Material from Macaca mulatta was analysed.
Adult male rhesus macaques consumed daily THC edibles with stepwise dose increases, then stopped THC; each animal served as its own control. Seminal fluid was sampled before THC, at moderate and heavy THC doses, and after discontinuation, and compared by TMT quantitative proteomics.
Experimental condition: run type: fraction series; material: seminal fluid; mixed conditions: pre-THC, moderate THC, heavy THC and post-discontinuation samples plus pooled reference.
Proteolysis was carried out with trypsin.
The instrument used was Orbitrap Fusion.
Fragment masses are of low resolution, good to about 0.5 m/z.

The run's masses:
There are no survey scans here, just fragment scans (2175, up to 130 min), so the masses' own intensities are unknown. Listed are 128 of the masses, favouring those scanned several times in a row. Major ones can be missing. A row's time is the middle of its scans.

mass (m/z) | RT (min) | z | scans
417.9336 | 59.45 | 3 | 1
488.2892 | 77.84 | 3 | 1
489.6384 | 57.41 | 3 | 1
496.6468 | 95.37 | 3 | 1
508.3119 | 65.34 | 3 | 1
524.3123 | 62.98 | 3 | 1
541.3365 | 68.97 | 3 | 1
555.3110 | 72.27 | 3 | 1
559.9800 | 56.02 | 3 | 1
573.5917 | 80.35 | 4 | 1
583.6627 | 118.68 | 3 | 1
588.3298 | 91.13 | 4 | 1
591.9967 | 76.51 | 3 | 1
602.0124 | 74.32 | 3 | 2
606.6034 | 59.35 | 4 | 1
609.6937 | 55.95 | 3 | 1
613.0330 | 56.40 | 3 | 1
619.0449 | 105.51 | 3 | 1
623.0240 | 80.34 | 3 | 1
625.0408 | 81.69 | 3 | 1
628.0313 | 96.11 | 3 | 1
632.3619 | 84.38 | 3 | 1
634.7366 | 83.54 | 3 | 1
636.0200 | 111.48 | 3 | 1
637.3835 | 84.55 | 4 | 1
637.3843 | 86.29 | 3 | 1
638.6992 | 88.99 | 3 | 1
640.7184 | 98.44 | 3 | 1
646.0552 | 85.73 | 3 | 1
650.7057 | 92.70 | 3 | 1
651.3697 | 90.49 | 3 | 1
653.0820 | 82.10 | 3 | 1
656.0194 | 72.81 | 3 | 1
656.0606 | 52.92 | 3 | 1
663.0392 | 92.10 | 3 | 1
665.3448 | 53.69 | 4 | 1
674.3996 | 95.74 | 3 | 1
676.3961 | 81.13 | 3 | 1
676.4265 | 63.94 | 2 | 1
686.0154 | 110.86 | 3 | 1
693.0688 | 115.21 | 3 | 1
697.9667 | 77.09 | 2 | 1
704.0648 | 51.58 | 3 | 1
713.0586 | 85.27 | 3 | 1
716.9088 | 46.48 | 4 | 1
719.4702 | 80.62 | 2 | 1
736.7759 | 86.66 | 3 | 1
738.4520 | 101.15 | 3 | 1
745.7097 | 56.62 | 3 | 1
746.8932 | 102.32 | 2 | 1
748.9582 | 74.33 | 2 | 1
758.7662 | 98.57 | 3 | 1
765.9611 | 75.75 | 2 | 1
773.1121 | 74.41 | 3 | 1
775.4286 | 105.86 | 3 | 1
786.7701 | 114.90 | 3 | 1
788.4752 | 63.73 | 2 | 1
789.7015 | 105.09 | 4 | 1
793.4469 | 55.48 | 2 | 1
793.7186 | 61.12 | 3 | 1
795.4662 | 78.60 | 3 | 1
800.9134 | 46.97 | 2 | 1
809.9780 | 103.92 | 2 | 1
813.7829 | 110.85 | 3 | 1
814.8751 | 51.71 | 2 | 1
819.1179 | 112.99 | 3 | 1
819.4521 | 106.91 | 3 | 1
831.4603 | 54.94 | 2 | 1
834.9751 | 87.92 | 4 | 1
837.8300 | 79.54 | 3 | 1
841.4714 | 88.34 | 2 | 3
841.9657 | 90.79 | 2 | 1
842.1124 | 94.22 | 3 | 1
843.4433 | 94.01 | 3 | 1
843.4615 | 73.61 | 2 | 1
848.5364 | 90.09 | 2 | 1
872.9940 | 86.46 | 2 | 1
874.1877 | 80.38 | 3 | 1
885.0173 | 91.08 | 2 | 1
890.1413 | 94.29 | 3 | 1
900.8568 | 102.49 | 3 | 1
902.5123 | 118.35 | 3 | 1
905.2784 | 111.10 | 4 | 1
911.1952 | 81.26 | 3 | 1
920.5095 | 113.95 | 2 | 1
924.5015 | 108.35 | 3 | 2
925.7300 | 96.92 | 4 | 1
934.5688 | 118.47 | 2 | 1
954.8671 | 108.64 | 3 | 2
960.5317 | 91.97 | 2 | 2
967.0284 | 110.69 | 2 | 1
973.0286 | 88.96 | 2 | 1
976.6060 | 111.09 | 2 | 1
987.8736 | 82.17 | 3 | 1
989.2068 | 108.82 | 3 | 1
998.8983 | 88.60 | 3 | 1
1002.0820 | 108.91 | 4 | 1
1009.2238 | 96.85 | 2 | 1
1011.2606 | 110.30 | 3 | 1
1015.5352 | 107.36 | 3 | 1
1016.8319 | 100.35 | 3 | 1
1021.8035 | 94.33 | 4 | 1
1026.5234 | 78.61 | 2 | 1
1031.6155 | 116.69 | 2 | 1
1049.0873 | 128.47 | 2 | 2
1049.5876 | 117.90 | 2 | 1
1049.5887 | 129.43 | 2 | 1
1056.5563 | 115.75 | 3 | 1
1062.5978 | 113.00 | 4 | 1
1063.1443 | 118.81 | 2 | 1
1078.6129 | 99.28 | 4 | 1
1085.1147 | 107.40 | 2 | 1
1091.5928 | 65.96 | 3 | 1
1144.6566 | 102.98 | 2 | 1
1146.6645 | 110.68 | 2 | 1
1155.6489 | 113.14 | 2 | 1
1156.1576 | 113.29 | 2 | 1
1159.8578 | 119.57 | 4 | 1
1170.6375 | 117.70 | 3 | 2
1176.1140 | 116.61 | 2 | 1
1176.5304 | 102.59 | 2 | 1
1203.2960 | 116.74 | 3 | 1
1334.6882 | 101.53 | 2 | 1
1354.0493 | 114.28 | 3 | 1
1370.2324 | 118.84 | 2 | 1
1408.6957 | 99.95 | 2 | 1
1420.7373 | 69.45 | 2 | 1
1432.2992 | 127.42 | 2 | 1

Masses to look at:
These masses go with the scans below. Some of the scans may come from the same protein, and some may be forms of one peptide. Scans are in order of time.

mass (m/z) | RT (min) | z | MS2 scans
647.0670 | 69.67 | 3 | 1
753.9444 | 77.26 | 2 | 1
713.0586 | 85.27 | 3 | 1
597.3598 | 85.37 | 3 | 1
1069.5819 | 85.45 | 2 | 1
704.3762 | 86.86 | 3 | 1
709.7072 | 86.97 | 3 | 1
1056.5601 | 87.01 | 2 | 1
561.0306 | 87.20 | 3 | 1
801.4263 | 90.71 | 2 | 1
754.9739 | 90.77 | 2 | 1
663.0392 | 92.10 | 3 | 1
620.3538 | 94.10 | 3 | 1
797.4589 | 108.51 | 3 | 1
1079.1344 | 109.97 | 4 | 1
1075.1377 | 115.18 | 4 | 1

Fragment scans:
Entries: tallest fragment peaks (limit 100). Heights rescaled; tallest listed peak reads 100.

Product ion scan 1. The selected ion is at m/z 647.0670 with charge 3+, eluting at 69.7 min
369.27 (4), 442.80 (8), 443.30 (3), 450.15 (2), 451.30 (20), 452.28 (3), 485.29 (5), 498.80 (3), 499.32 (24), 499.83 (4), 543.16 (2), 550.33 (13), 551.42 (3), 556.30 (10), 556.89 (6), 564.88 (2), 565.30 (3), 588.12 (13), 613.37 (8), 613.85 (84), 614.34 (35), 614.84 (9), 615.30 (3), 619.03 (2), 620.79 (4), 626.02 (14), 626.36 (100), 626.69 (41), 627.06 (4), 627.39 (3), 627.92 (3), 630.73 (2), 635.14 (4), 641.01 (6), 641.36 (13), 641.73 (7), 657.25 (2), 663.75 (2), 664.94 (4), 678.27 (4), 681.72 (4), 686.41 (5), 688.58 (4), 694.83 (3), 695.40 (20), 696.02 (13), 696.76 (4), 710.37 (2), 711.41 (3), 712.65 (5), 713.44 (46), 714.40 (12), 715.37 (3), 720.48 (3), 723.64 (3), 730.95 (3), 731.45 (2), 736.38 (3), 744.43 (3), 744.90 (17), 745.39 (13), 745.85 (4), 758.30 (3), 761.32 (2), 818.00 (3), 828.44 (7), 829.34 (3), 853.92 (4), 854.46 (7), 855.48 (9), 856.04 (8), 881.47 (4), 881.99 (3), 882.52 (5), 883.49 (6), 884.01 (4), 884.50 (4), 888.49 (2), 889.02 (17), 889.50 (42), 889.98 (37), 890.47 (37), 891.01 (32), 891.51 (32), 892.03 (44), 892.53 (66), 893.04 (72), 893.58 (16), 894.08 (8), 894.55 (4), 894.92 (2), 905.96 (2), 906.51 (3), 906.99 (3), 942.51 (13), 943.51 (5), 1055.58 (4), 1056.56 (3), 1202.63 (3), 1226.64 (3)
Putative IDs:
1) (+304.21)-K(+304.21)FINDYVK(+304.21) [0.99]
Protein: Serpin family A member 3 (SERPINA3, F6SL92)
Fragment assignments: 451.30 y1 | 452.28 y1 13C | 499.32 b3(2+) | 550.33 y2 | 551.42 y2 13C | 556.30 b4(2+) | 613.85 b5(2+) | 641.36 parent-18(3+) | 695.40 b6(2+) or y3-18 | 713.44 y3 | 714.40 y3 13C | 744.90 b7(2+) | 828.44 y4 | 829.34 y4 13C | 942.51 y5 | 943.51 y5 13C | 1055.58 y6 | 1056.56 y6 13C | 1202.63 y7 | 1226.64 b5

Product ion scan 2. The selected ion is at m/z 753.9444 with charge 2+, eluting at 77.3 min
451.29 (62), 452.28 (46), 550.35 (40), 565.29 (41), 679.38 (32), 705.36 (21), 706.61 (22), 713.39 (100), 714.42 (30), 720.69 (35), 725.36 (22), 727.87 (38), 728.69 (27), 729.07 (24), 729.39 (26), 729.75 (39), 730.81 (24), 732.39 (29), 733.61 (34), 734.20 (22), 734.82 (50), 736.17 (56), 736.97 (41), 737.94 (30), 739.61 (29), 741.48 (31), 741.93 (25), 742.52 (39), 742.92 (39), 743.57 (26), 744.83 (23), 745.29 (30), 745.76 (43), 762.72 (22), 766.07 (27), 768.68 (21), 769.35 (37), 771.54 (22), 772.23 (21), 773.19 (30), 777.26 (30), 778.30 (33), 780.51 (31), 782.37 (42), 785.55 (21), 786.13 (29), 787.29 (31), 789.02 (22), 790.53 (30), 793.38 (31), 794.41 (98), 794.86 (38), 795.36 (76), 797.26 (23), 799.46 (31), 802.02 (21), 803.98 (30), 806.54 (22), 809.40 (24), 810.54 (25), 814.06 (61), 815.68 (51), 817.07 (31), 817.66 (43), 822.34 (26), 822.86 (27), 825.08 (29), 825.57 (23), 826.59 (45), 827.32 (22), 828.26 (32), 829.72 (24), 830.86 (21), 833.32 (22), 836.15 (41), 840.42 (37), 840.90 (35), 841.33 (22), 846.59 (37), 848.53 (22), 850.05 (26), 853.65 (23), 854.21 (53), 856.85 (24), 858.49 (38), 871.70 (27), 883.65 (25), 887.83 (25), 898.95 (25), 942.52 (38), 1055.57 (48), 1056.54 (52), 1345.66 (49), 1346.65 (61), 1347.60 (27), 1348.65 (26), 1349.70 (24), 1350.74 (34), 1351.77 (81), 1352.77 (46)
Against scan 1, this peptide measures about 432.30 Da lighter. Recurring here: scan 1's y1, y2, y3, y5 and y6. Moved by the same mass: scan 1's b5 to 794.41 (b4 here).
Putative IDs:
1) (+304.21)-FINDYVK(+304.21) [0.99]
Protein: Serpin family A member 3 (SERPINA3, F6SL92)
Fragment assignments: 451.29 y1 | 550.35 y2 | 565.29 b2 | 679.38 b3 | 713.39 y3 | 714.42 y3 13C | 745.29 parent-18(2+) | 794.41 b4 | 942.52 y5 | 1055.57 y6 | 1056.54 b6

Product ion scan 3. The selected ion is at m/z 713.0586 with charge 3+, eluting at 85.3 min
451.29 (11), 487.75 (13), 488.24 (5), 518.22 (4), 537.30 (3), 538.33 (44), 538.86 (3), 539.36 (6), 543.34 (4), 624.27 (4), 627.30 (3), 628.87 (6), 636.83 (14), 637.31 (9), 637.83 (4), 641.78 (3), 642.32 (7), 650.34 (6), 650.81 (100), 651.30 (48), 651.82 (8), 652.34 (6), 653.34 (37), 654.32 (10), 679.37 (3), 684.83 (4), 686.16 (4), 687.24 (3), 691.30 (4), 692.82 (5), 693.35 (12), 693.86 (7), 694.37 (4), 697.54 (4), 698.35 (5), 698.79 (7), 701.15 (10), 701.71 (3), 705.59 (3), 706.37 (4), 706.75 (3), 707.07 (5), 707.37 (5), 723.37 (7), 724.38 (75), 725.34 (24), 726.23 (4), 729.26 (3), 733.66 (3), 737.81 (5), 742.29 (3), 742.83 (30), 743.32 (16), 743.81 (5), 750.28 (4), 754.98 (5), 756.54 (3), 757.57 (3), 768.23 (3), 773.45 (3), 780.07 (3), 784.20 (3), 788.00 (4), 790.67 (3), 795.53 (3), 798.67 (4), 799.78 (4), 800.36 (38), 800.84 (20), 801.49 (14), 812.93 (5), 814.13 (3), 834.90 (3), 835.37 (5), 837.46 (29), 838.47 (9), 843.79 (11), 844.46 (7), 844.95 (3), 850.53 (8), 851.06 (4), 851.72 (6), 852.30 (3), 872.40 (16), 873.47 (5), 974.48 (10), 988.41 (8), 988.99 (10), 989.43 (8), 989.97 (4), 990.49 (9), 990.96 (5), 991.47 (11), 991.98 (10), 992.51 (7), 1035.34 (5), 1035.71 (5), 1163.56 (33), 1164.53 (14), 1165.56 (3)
Putative IDs:
1) (+304.21)-FATTFYQHLADSK(+304.21) [0.99]
Protein: Antithrombin-III (SERPINC1, A0N066)
Fragment assignments: 451.29 y1 | 487.75 y6(2+) | 538.33 y2 | 650.81 b8(2+) | 653.34 y3 | 654.32 y3 13C | 724.38 y4 | 742.83 b10(2+) | 800.36 b11(2+) | 837.46 y5 | 838.47 y5 13C | 843.79 b12(2+) or y12(2+) | 872.40 b5 | 873.47 b5 13C | 974.48 y6 | 1163.56 b7 | 1164.53 b7 13C

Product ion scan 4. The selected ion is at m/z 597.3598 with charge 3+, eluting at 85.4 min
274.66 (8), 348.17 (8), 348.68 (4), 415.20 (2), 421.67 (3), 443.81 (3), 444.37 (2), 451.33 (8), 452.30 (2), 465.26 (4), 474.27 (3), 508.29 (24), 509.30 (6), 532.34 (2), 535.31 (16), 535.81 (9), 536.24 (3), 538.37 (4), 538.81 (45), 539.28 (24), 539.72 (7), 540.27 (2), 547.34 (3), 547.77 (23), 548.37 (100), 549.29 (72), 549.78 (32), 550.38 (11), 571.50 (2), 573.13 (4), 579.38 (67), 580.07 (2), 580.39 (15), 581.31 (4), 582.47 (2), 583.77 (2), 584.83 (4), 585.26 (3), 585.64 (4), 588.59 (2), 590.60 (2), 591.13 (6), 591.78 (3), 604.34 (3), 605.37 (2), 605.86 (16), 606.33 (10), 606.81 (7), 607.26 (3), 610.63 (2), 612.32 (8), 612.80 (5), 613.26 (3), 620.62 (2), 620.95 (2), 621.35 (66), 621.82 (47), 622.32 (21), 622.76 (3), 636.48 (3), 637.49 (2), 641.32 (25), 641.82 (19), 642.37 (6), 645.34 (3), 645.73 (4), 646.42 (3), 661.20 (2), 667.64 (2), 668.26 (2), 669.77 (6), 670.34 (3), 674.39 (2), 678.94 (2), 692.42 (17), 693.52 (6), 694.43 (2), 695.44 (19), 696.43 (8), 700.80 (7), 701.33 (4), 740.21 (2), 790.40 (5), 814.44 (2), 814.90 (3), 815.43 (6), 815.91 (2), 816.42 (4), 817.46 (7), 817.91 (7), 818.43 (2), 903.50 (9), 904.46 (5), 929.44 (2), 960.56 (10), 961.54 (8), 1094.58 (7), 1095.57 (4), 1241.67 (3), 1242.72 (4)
Putative IDs:
1) (+304.21)-ENK(+304.21)DFPK(+304.21) [0.65]
2) (+304.21)-QVIGTGSFFPK(+304.21) picked at isotope +1 [0.10]
Protein: Teashirt zinc finger homeobox 1 (TSHZ1, A0A5F8AS25), if the peptide is right
Fragment assignments, taking the likeliest candidate: 451.33 y1 | 452.30 y1 13C | 539.28 b4-18(2+) | 548.37 y2 or b2 | 621.82 b5(2+) or y5(2+) | 695.44 y3 | 696.43 y3 13C

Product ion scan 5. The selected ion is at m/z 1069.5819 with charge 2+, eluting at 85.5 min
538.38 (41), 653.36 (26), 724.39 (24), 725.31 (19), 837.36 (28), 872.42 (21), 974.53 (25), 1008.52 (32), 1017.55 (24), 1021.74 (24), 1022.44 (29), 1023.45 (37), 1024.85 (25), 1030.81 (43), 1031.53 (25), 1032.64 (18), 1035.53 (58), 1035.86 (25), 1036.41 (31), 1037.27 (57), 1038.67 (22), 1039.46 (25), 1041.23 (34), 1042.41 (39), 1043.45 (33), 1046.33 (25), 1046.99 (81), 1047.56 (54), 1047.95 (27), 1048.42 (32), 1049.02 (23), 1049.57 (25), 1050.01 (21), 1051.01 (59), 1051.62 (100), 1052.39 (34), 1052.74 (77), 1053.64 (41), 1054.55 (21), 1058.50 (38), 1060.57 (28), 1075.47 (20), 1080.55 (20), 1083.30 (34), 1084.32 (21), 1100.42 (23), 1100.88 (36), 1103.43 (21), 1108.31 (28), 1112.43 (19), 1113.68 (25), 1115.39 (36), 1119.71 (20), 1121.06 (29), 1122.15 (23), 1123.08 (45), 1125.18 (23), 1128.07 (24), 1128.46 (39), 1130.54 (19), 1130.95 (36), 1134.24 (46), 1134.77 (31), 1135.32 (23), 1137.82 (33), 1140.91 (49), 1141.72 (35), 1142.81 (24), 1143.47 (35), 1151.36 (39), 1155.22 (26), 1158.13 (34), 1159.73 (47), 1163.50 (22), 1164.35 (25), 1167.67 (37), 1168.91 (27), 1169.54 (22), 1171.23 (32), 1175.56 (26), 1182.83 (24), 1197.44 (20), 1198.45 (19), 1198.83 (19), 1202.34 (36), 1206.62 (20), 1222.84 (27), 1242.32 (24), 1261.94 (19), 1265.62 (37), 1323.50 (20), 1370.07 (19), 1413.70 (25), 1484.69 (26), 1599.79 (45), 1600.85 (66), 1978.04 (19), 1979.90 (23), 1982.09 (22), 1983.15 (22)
Putative IDs:
1) (+304.21)-FATTFYQHLADSK(+304.21) picked at isotope +1 [0.80]
Protein: Antithrombin-III (SERPINC1, A0N066), if the peptide is right
Fragment assignments: 538.38 y2 | 653.36 y3 | 724.39 y4 | 837.36 y5 | 872.42 b5 | 974.53 y6 | 1017.55 b6-18 | 1035.53 b6 | 1163.50 b7 | 1265.62 y8 | 1413.70 b9 | 1484.69 b10 | 1599.79 b11

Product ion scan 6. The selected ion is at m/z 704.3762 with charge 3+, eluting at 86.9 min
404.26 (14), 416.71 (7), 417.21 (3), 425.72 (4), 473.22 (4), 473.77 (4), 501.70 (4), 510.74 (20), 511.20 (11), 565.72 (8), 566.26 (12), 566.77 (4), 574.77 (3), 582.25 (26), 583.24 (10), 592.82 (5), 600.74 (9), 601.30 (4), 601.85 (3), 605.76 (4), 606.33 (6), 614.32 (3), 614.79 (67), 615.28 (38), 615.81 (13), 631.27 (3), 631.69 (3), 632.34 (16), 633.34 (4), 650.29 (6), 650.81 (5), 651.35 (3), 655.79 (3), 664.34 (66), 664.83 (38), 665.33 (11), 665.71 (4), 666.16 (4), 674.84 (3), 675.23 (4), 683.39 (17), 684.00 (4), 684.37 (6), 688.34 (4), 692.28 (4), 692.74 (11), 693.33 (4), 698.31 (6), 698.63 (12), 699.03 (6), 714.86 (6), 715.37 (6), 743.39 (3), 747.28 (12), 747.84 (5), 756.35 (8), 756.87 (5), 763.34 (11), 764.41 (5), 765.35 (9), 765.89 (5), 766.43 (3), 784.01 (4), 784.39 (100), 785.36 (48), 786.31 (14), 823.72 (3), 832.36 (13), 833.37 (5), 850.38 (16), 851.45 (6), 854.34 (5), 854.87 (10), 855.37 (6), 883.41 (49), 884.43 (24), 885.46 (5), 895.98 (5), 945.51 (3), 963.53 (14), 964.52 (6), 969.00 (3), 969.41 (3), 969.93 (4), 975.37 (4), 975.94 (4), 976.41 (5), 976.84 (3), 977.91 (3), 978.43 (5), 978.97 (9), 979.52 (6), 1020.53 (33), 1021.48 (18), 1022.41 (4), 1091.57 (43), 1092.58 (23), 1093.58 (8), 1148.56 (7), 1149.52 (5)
Putative IDs:
1) (+304.21)-VPMMSLQHVTTPYFR [0.99]
Protein: Serpin family A member 3 (SERPINA3, F6SL92)
Fragment assignments: 404.26 b1 | 510.74 y8(2+) | 574.77 y9(2+) | 582.25 y4 | 583.24 y4 13C | 614.79 b8(2+) | 631.27 y10(2+) | 632.34 b3 | 633.34 b3 13C | 664.34 b9(2+) | 674.84 y11(2+) | 683.39 y5 | 698.63 parent-18(3+) | 763.34 b4 | 764.41 b4 13C | 765.35 b11(2+) | 784.39 y6 | 785.36 y6 13C | 832.36 b5-18 | 833.37 b5-18 13C | 850.38 b5 | 851.45 b5 13C | 854.87 y14(2+) | 883.41 y7 | 884.43 y7 13C | 945.51 b6-18 | 963.53 b6 | 964.52 b6 13C | 969.00 b14(2+) | 1020.53 y8 | 1021.48 y8 13C | 1091.57 b7 | 1092.58 b7 13C | 1148.56 y9 | 1149.52 y9 13C

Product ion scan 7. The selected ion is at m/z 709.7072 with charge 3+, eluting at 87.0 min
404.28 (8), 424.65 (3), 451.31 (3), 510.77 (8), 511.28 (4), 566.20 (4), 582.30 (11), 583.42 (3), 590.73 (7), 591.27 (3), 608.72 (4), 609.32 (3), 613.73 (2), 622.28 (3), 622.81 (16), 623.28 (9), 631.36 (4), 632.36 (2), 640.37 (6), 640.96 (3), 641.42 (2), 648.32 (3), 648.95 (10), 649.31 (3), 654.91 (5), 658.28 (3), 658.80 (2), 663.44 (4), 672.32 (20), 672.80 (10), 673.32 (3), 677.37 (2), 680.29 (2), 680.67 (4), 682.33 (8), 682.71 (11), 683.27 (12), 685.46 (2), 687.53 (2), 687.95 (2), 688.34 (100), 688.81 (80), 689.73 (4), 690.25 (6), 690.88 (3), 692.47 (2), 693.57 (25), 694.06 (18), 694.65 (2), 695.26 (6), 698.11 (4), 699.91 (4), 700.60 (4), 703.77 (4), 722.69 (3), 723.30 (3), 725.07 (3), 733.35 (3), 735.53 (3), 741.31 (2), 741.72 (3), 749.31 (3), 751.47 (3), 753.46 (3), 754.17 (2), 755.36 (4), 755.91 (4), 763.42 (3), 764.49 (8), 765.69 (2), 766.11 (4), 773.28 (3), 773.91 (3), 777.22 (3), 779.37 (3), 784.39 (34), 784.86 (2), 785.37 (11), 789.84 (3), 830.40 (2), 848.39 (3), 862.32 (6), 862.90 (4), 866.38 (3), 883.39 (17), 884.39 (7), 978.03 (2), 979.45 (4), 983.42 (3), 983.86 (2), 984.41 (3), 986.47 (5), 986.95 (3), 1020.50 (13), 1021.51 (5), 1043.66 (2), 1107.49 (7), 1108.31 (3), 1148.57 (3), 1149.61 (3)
Relative to scan 6, this peptide measures about 15.99 Da heavier. Shared peaks include scan 6's b1, y4, y5, y6, y7, y8 and y9. Shifted by that mass, divided by the ion's charge: that scan's b3 to 648.32, b4 to 779.37, b6 to 979.45, b7 to 1107.49, b8(2+) to 623.28.
Putative IDs:
1) (+304.21)-VPM(+15.99)MSLQHVTTPYFR [0.50]
2) (+304.21)-VPMM(+15.99)SLQHVTTPYFR [0.45]
Protein: Serpin family A member 3 (SERPINA3, F6SL92)
Fragment assignments, taking the likeliest candidate: 404.28 b1 | 582.30 y4 | 583.42 y4 13C | 623.28 b8(2+) | 648.32 b3 | 672.32 b9(2+) | 683.27 y5 | 779.37 b4 | 784.39 y6 | 883.39 y7 | 884.39 y7 13C | 979.45 b6 | 1020.50 y8 | 1021.51 y8 13C | 1107.49 b7 | 1108.31 b7 13C | 1148.57 y9

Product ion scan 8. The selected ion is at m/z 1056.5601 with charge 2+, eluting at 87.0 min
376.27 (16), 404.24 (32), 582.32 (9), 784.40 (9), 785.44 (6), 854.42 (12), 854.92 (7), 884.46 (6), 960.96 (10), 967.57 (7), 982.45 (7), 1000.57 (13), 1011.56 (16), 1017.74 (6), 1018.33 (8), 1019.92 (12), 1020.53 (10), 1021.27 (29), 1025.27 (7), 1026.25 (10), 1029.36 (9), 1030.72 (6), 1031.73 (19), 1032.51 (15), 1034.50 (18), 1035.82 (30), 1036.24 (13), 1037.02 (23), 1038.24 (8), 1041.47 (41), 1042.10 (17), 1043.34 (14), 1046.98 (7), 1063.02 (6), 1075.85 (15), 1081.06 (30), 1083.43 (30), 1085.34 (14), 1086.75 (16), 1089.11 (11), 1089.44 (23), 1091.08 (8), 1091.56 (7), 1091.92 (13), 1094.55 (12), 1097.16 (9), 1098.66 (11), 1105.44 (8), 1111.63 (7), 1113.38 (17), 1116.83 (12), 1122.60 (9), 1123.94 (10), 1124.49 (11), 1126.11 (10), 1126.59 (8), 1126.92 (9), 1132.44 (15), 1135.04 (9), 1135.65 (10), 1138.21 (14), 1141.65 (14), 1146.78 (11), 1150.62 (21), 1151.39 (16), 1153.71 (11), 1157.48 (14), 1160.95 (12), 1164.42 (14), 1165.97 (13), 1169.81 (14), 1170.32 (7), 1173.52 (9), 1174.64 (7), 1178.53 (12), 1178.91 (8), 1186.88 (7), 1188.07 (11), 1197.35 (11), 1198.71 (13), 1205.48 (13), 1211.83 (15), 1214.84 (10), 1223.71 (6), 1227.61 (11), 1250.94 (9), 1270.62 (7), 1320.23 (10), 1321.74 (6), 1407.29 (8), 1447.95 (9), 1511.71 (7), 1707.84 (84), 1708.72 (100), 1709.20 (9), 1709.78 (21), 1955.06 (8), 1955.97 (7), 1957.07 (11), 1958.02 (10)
Putative IDs: no reliable match

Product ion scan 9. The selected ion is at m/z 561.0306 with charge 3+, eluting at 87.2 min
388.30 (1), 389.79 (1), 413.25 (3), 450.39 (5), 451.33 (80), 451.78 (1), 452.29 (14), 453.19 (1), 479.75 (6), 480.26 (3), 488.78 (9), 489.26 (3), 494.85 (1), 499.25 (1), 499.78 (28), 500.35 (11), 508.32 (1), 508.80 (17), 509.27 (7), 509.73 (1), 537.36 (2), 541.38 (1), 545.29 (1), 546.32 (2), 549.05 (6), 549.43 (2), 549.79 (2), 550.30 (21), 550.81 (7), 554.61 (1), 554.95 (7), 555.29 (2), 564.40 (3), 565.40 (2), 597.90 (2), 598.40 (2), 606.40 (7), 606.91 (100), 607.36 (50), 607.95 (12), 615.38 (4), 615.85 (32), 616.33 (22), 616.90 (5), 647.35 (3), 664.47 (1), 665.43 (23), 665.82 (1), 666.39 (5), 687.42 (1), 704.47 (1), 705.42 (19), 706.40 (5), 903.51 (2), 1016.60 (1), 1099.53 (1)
Putative IDs:
1) (+304.21)-VSTLPTITLK(+304.21) [0.99]
Protein: Cathepsin D (IFITM10, A0A5F7ZK31)
Fragment assignments: 451.33 y1 | 479.75 y6-18(2+) | 488.78 y6(2+) | 499.78 b7-18(2+) | 508.80 b7(2+) | 550.30 b8-18(2+) | 555.29 parent-18(3+) | 606.91 b9-18(2+) | 615.85 b9(2+) | 647.35 y3-18 | 665.43 y3 | 705.42 b4 | 706.40 b4 13C | 903.51 b6

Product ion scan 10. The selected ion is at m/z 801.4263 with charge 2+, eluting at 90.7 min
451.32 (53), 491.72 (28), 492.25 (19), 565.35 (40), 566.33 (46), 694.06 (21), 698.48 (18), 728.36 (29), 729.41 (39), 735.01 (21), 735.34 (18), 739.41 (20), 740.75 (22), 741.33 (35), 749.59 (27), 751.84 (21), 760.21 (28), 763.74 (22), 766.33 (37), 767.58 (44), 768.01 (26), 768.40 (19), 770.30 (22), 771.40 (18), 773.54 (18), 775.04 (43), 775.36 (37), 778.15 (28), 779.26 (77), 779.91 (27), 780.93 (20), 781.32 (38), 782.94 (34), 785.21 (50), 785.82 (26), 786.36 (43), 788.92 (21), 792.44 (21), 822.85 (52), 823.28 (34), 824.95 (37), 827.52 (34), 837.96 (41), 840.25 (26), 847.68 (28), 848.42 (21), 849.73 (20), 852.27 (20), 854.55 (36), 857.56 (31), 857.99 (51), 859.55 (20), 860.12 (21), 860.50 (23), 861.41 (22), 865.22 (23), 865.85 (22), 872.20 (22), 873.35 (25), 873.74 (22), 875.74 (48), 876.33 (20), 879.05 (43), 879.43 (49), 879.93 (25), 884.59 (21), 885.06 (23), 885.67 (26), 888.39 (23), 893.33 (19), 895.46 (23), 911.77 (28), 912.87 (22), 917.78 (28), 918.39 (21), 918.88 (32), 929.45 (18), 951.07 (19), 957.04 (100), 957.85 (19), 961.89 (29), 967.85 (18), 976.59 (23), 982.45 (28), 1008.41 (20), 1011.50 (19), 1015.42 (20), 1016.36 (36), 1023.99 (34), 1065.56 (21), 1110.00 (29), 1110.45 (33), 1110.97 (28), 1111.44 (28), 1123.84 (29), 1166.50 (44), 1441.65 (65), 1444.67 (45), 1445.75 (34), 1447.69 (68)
Putative IDs:
1) (+304.21)-MTFSMNLQLGR [0.90]
Protein: Cystatin domain-containing protein (LOC713135, F6ZNQ2)
Fragment assignments: 792.44 parent-18(2+) | 918.39 y8 | 1016.36 b6 | 1065.56 y9 | 1166.50 y10

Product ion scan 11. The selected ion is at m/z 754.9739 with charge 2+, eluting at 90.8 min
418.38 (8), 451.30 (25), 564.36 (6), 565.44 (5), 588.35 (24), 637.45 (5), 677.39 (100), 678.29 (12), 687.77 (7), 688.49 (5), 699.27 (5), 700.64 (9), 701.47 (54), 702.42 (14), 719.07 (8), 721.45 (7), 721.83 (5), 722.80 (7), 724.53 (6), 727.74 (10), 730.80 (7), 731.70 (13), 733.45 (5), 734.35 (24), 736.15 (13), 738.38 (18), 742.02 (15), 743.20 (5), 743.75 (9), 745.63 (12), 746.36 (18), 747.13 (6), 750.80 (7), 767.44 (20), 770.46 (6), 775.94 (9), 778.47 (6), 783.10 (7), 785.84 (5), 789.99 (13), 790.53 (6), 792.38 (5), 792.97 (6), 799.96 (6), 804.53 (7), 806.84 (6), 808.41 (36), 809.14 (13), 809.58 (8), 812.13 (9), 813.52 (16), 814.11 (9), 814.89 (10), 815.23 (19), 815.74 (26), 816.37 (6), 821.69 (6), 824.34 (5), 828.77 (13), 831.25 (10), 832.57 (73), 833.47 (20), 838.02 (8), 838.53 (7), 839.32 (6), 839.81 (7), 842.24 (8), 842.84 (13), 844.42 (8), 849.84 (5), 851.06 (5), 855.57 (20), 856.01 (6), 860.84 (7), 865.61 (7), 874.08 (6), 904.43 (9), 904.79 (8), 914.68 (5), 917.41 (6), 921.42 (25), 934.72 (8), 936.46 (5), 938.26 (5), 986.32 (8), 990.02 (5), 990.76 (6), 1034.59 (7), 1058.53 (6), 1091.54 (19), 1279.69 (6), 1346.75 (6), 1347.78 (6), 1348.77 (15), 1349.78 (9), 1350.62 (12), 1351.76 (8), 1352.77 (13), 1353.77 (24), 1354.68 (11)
Putative IDs:
1) (+304.21)-LGLLMPEK(+304.21) [0.99]
Protein: Xylosyltransferase 1 (XYLT1, F7H2Y6)
Fragment assignments: 418.38 b1 | 451.30 y1 | 588.35 b3 | 677.39 y3 | 678.29 y3 13C | 701.47 b4 | 702.42 b4 13C | 804.53 a5 | 808.41 y4 | 832.57 b5 | 833.47 b5 13C | 904.43 y5-17 | 921.42 y5 | 1034.59 y6 | 1058.53 b7 | 1091.54 y7

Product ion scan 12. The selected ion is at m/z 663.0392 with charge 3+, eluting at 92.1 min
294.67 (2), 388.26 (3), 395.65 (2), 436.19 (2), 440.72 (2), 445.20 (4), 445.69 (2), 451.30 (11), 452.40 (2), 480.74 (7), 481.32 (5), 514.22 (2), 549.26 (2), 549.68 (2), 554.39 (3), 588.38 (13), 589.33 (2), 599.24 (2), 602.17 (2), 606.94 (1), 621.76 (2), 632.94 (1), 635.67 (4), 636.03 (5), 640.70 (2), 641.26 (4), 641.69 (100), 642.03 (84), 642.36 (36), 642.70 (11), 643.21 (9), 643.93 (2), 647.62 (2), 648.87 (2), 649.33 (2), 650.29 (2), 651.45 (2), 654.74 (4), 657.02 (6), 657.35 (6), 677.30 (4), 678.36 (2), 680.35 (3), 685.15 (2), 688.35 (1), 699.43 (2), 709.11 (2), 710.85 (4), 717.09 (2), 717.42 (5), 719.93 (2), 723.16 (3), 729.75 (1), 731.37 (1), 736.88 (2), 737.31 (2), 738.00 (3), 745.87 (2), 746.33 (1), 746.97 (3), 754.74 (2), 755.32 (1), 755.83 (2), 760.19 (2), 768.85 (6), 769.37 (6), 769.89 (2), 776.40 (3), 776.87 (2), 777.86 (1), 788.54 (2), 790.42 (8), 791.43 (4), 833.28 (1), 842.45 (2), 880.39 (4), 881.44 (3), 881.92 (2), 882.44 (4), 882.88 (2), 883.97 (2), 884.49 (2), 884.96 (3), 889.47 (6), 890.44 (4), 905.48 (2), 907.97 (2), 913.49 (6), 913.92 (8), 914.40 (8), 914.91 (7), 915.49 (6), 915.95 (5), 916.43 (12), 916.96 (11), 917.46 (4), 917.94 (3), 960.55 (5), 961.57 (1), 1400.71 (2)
Putative IDs:
1) (+304.21)-LVAEEGGFAVVC(+57.02)K(+304.21) [0.90]
Protein: Lysine-specific demethylase 5B (KDM5B, F6VV26)
Fragment assignments: 451.30 y1 | 452.40 y1 13C | 480.74 b7(2+) | 554.39 b8(2+) | 588.38 b3 | 589.33 b3 13C | 636.03 y9(2+) | 699.43 b4-18 | 717.42 b4 | 768.85 b12(2+) | 880.39 y5 | 881.44 y5 13C | 960.55 b7 | 961.57 b7 13C

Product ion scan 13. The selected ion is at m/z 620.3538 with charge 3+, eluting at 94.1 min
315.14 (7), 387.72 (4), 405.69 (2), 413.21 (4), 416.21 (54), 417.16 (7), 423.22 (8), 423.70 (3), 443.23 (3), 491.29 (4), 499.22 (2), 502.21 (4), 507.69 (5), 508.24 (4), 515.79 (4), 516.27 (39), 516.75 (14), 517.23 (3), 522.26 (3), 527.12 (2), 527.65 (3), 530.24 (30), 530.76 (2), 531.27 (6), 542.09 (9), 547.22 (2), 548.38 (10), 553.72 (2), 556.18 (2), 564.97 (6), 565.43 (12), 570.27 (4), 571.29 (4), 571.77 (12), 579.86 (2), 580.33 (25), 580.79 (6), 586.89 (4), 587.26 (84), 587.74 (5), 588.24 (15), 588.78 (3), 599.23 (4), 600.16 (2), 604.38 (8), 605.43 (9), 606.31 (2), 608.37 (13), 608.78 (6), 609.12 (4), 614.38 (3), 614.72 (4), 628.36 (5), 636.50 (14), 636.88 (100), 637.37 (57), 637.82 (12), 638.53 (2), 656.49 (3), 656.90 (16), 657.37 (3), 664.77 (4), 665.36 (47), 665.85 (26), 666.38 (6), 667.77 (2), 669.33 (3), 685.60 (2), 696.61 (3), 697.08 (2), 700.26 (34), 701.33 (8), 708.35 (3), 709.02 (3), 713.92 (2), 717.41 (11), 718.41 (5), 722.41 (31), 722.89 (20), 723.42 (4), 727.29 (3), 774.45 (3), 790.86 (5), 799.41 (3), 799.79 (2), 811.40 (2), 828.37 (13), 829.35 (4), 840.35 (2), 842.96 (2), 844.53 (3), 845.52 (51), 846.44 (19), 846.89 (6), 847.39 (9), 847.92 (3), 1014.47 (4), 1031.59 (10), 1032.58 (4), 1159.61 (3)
Putative IDs:
1) (+304.21)-SVLLGAWQLGNPGSR [0.99]
Protein: Serine protease 22 (PRSS22, A0A1D5R5A4)
Fragment assignments: 416.21 y4 | 417.16 y4 13C | 491.29 b2 | 516.27 b7(2+) | 530.24 y5 | 570.27 y6-17 | 571.77 y11(2+) | 580.33 b8(2+) | 587.26 y6 | 604.38 b3 | 636.88 b9(2+) | 665.36 b10(2+) | 700.26 y7 | 701.33 y7 13C | 717.41 b4 | 718.41 b4 13C | 722.41 b11(2+) | 774.45 b5 | 828.37 y8 | 829.35 y8 13C | 845.52 b6 | 846.44 b6 13C | 1014.47 y9 | 1031.59 b7 | 1032.58 b7 13C | 1159.61 b8

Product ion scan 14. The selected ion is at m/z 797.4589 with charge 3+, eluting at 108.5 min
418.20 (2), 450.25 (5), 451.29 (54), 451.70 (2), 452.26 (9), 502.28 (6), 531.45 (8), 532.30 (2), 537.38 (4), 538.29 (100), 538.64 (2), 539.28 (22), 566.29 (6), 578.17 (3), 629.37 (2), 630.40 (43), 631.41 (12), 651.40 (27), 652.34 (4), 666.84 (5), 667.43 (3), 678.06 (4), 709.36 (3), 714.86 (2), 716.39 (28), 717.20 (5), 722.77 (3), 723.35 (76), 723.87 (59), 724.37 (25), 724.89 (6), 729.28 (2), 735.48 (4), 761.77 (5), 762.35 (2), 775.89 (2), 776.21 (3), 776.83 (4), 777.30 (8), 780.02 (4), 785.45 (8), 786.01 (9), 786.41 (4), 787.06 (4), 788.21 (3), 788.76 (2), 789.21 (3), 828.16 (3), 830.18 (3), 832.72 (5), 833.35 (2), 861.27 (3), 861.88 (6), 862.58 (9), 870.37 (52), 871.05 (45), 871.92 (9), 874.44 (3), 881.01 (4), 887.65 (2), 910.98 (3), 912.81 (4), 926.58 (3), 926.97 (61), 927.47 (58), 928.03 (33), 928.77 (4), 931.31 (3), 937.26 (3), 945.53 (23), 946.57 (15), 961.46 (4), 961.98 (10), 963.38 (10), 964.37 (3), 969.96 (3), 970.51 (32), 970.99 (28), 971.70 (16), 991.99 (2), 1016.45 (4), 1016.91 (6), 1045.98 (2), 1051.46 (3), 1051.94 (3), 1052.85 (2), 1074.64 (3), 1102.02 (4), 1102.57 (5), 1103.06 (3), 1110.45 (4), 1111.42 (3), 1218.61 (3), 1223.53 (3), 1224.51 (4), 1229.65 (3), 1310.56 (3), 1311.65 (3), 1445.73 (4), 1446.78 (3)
Putative IDs:
1) (+304.21)-IIVPM(+15.99)DTQNIFFISK(+304.21) [0.99]
Protein: Serpin family A member 3 (SERPINA3, F6SL92)
Fragment assignments: 418.20 b1 | 451.29 y1 | 531.45 b2 | 532.30 b2 13C | 538.29 y2 | 630.40 b3 | 631.41 b3 13C | 651.40 y3 | 652.34 y3 13C | 666.84 b9(2+) | 723.35 b10(2+) | 870.37 b12(2+) | 874.44 b5 | 881.01 y12(2+) | 926.97 b13(2+) | 945.53 y5 | 946.57 y5 13C | 961.98 b14-18(2+) or b14-17(2+) | 970.51 b14(2+) | 1218.61 b8 | 1445.73 b10 | 1446.78 b10 13C

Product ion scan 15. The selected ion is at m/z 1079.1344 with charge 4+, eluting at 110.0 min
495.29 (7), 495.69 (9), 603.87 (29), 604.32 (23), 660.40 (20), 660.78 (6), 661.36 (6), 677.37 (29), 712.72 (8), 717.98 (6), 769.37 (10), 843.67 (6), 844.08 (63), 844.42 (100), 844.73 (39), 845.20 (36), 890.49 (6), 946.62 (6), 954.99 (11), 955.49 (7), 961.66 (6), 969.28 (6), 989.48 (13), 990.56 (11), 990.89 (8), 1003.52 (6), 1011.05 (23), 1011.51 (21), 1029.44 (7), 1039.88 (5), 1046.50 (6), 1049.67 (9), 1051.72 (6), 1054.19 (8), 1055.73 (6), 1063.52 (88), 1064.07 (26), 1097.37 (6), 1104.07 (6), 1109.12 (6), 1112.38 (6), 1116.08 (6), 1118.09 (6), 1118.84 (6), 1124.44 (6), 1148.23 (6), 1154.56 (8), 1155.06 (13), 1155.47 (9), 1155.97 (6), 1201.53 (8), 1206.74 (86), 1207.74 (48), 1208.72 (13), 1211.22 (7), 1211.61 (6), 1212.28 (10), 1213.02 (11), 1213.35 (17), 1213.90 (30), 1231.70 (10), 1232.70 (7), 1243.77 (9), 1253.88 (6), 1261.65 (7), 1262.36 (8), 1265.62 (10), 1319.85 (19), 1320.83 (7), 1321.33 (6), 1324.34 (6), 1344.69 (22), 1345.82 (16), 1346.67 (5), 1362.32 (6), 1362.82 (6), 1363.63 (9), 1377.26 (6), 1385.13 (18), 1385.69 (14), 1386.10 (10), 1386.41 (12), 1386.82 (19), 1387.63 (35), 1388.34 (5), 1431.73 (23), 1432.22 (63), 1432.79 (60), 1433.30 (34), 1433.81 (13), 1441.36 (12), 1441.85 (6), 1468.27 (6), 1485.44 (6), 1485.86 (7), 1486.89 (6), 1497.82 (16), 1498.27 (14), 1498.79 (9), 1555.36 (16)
Putative IDs:
1) (+304.21)-VAEGTQVLELPFK(+304.21)GDDITM(+15.99)VLILPK(+304.21)PEK(+304.21) [0.99]
Protein: Antithrombin-III (SERPINC1, A0N066)
Fragment assignments: 603.87 y5(2+) | 604.32 b3 | 660.40 y3-17 or y6(2+) | 677.37 y3 | 890.49 b6 | 989.48 b7 | 990.56 b7 13C | 1011.05 b13(2+) | 1155.06 b16(2+) | 1206.74 y5 | 1207.74 y5 13C | 1211.22 b17(2+) | 1213.35 b25(3+) | 1231.70 b9 | 1232.70 b9 13C | 1261.65 b18(2+) | 1319.85 y6 | 1320.83 y6 13C | 1344.69 b10 | 1345.82 b10 13C | 1363.63 y16(2+) | 1385.13 b20(2+) | 1432.22 b21-18(2+) | 1432.79 y7 | 1441.36 b21(2+) | 1441.85 b11 | 1485.44 y18(2+) | 1497.82 b22(2+)

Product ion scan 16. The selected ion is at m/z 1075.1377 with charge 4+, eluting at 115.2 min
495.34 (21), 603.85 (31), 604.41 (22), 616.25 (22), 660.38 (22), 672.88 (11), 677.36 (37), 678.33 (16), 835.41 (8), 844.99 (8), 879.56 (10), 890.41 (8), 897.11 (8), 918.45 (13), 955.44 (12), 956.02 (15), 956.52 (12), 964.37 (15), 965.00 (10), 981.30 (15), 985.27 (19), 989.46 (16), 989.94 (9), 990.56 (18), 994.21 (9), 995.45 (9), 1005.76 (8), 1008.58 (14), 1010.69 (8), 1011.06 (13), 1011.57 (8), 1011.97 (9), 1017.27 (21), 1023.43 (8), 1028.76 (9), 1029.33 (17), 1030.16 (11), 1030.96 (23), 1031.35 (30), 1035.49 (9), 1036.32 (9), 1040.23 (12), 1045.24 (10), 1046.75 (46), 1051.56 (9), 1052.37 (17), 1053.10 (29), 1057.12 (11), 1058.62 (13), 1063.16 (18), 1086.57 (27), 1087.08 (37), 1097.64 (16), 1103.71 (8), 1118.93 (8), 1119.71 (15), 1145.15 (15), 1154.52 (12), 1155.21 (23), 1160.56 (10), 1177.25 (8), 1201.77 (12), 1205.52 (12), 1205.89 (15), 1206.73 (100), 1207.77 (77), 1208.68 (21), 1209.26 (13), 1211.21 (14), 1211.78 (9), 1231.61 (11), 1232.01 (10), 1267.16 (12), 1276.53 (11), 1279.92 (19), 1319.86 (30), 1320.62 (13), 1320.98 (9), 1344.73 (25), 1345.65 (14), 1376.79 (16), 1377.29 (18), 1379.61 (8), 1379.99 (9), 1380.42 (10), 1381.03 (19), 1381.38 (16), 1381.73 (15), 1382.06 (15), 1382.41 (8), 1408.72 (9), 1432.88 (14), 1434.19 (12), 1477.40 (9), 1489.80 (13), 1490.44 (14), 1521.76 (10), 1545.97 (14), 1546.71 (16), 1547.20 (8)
Compared with scan 15, the neutral mass is about 15.99 Da lighter. The peaks in common include scan 15's b10, b13(2+), b17(2+), y3, y5, y5(2+), y6 and y7. Moved by the same mass, divided by the ion's charge: that scan's b20(2+) to 1376.79, b22(2+) to 1489.80, y18(2+) to 1477.40.
Putative IDs:
1) (+304.21)-VAEGTQVLELPFK(+304.21)GDDITMVLILPK(+304.21)PEK(+304.21) [0.99]
Protein: Antithrombin-III (SERPINC1, A0N066)
Fragment assignments: 603.85 y5(2+) | 604.41 b3 | 660.38 y3-17 or y6(2+) | 677.36 y3 | 678.33 y3 13C | 890.41 b6 | 989.46 b7 | 1011.06 b13(2+) | 1154.52 b16(2+) | 1206.73 y5 | 1207.77 y5 13C | 1211.21 b17(2+) | 1231.61 b9 | 1319.86 y6 | 1344.73 b10 | 1345.65 b10 13C | 1376.79 b20(2+) | 1432.88 y7 | 1477.40 y18(2+) | 1489.80 b22(2+) | 1545.97 y8

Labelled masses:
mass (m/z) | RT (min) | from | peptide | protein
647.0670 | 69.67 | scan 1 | (+304.21)-K(+304.21)FINDYVK(+304.21) | SERPINA3
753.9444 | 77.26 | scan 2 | (+304.21)-FINDYVK(+304.21) | SERPINA3
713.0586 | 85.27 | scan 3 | (+304.21)-FATTFYQHLADSK(+304.21) | SERPINC1
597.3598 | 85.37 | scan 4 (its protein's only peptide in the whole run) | (+304.21)-ENK(+304.21)DFPK(+304.21) (uncertain) | TSHZ1, if the peptide is right (rests on one peptide)
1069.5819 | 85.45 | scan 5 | (+304.21)-FATTFYQHLADSK(+304.21) picked at isotope +1 (uncertain) | SERPINC1, if the peptide is right
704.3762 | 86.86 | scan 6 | (+304.21)-VPMMSLQHVTTPYFR | SERPINA3
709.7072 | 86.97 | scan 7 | (+304.21)-VPM(+15.99)MSLQHVTTPYFR (site uncertain) | SERPINA3
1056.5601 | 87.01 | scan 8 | no label | -
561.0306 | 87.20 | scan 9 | (+304.21)-VSTLPTITLK(+304.21) | IFITM10
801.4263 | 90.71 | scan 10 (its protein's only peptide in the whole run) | (+304.21)-MTFSMNLQLGR | Cystatin domain-containing protein (F6ZNQ2) (rests on one peptide)
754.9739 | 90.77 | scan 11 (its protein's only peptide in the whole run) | (+304.21)-LGLLMPEK(+304.21) | XYLT1 (rests on one peptide)
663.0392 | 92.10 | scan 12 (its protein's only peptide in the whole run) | (+304.21)-LVAEEGGFAVVC(+57.02)K(+304.21) | KDM5B (rests on one peptide)
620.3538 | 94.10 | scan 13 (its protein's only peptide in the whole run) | (+304.21)-SVLLGAWQLGNPGSR | PRSS22 (rests on one peptide)
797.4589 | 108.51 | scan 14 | (+304.21)-IIVPM(+15.99)DTQNIFFISK(+304.21) | SERPINA3
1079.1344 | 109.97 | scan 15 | (+304.21)-VAEGTQVLELPFK(+304.21)GDDITM(+15.99)VLILPK(+304.21)PEK(+304.21) | SERPINC1
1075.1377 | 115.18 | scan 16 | (+304.21)-VAEGTQVLELPFK(+304.21)GDDITMVLILPK(+304.21)PEK(+304.21) | SERPINC1

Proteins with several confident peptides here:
- Scans 1, 2, 6, 7 and 14: 4 peptides of Serpin family A member 3 (SERPINA3, F6SL92). These scans cover residues 178-185, 241-255 and 402-416 of its 423 residues.
- Scans 3, 15 and 16: 2 peptides of Antithrombin-III (SERPINC1, A0N066). These scans cover residues 90-102 and 295-322 of its 464 residues. Scan 5 may belong here too.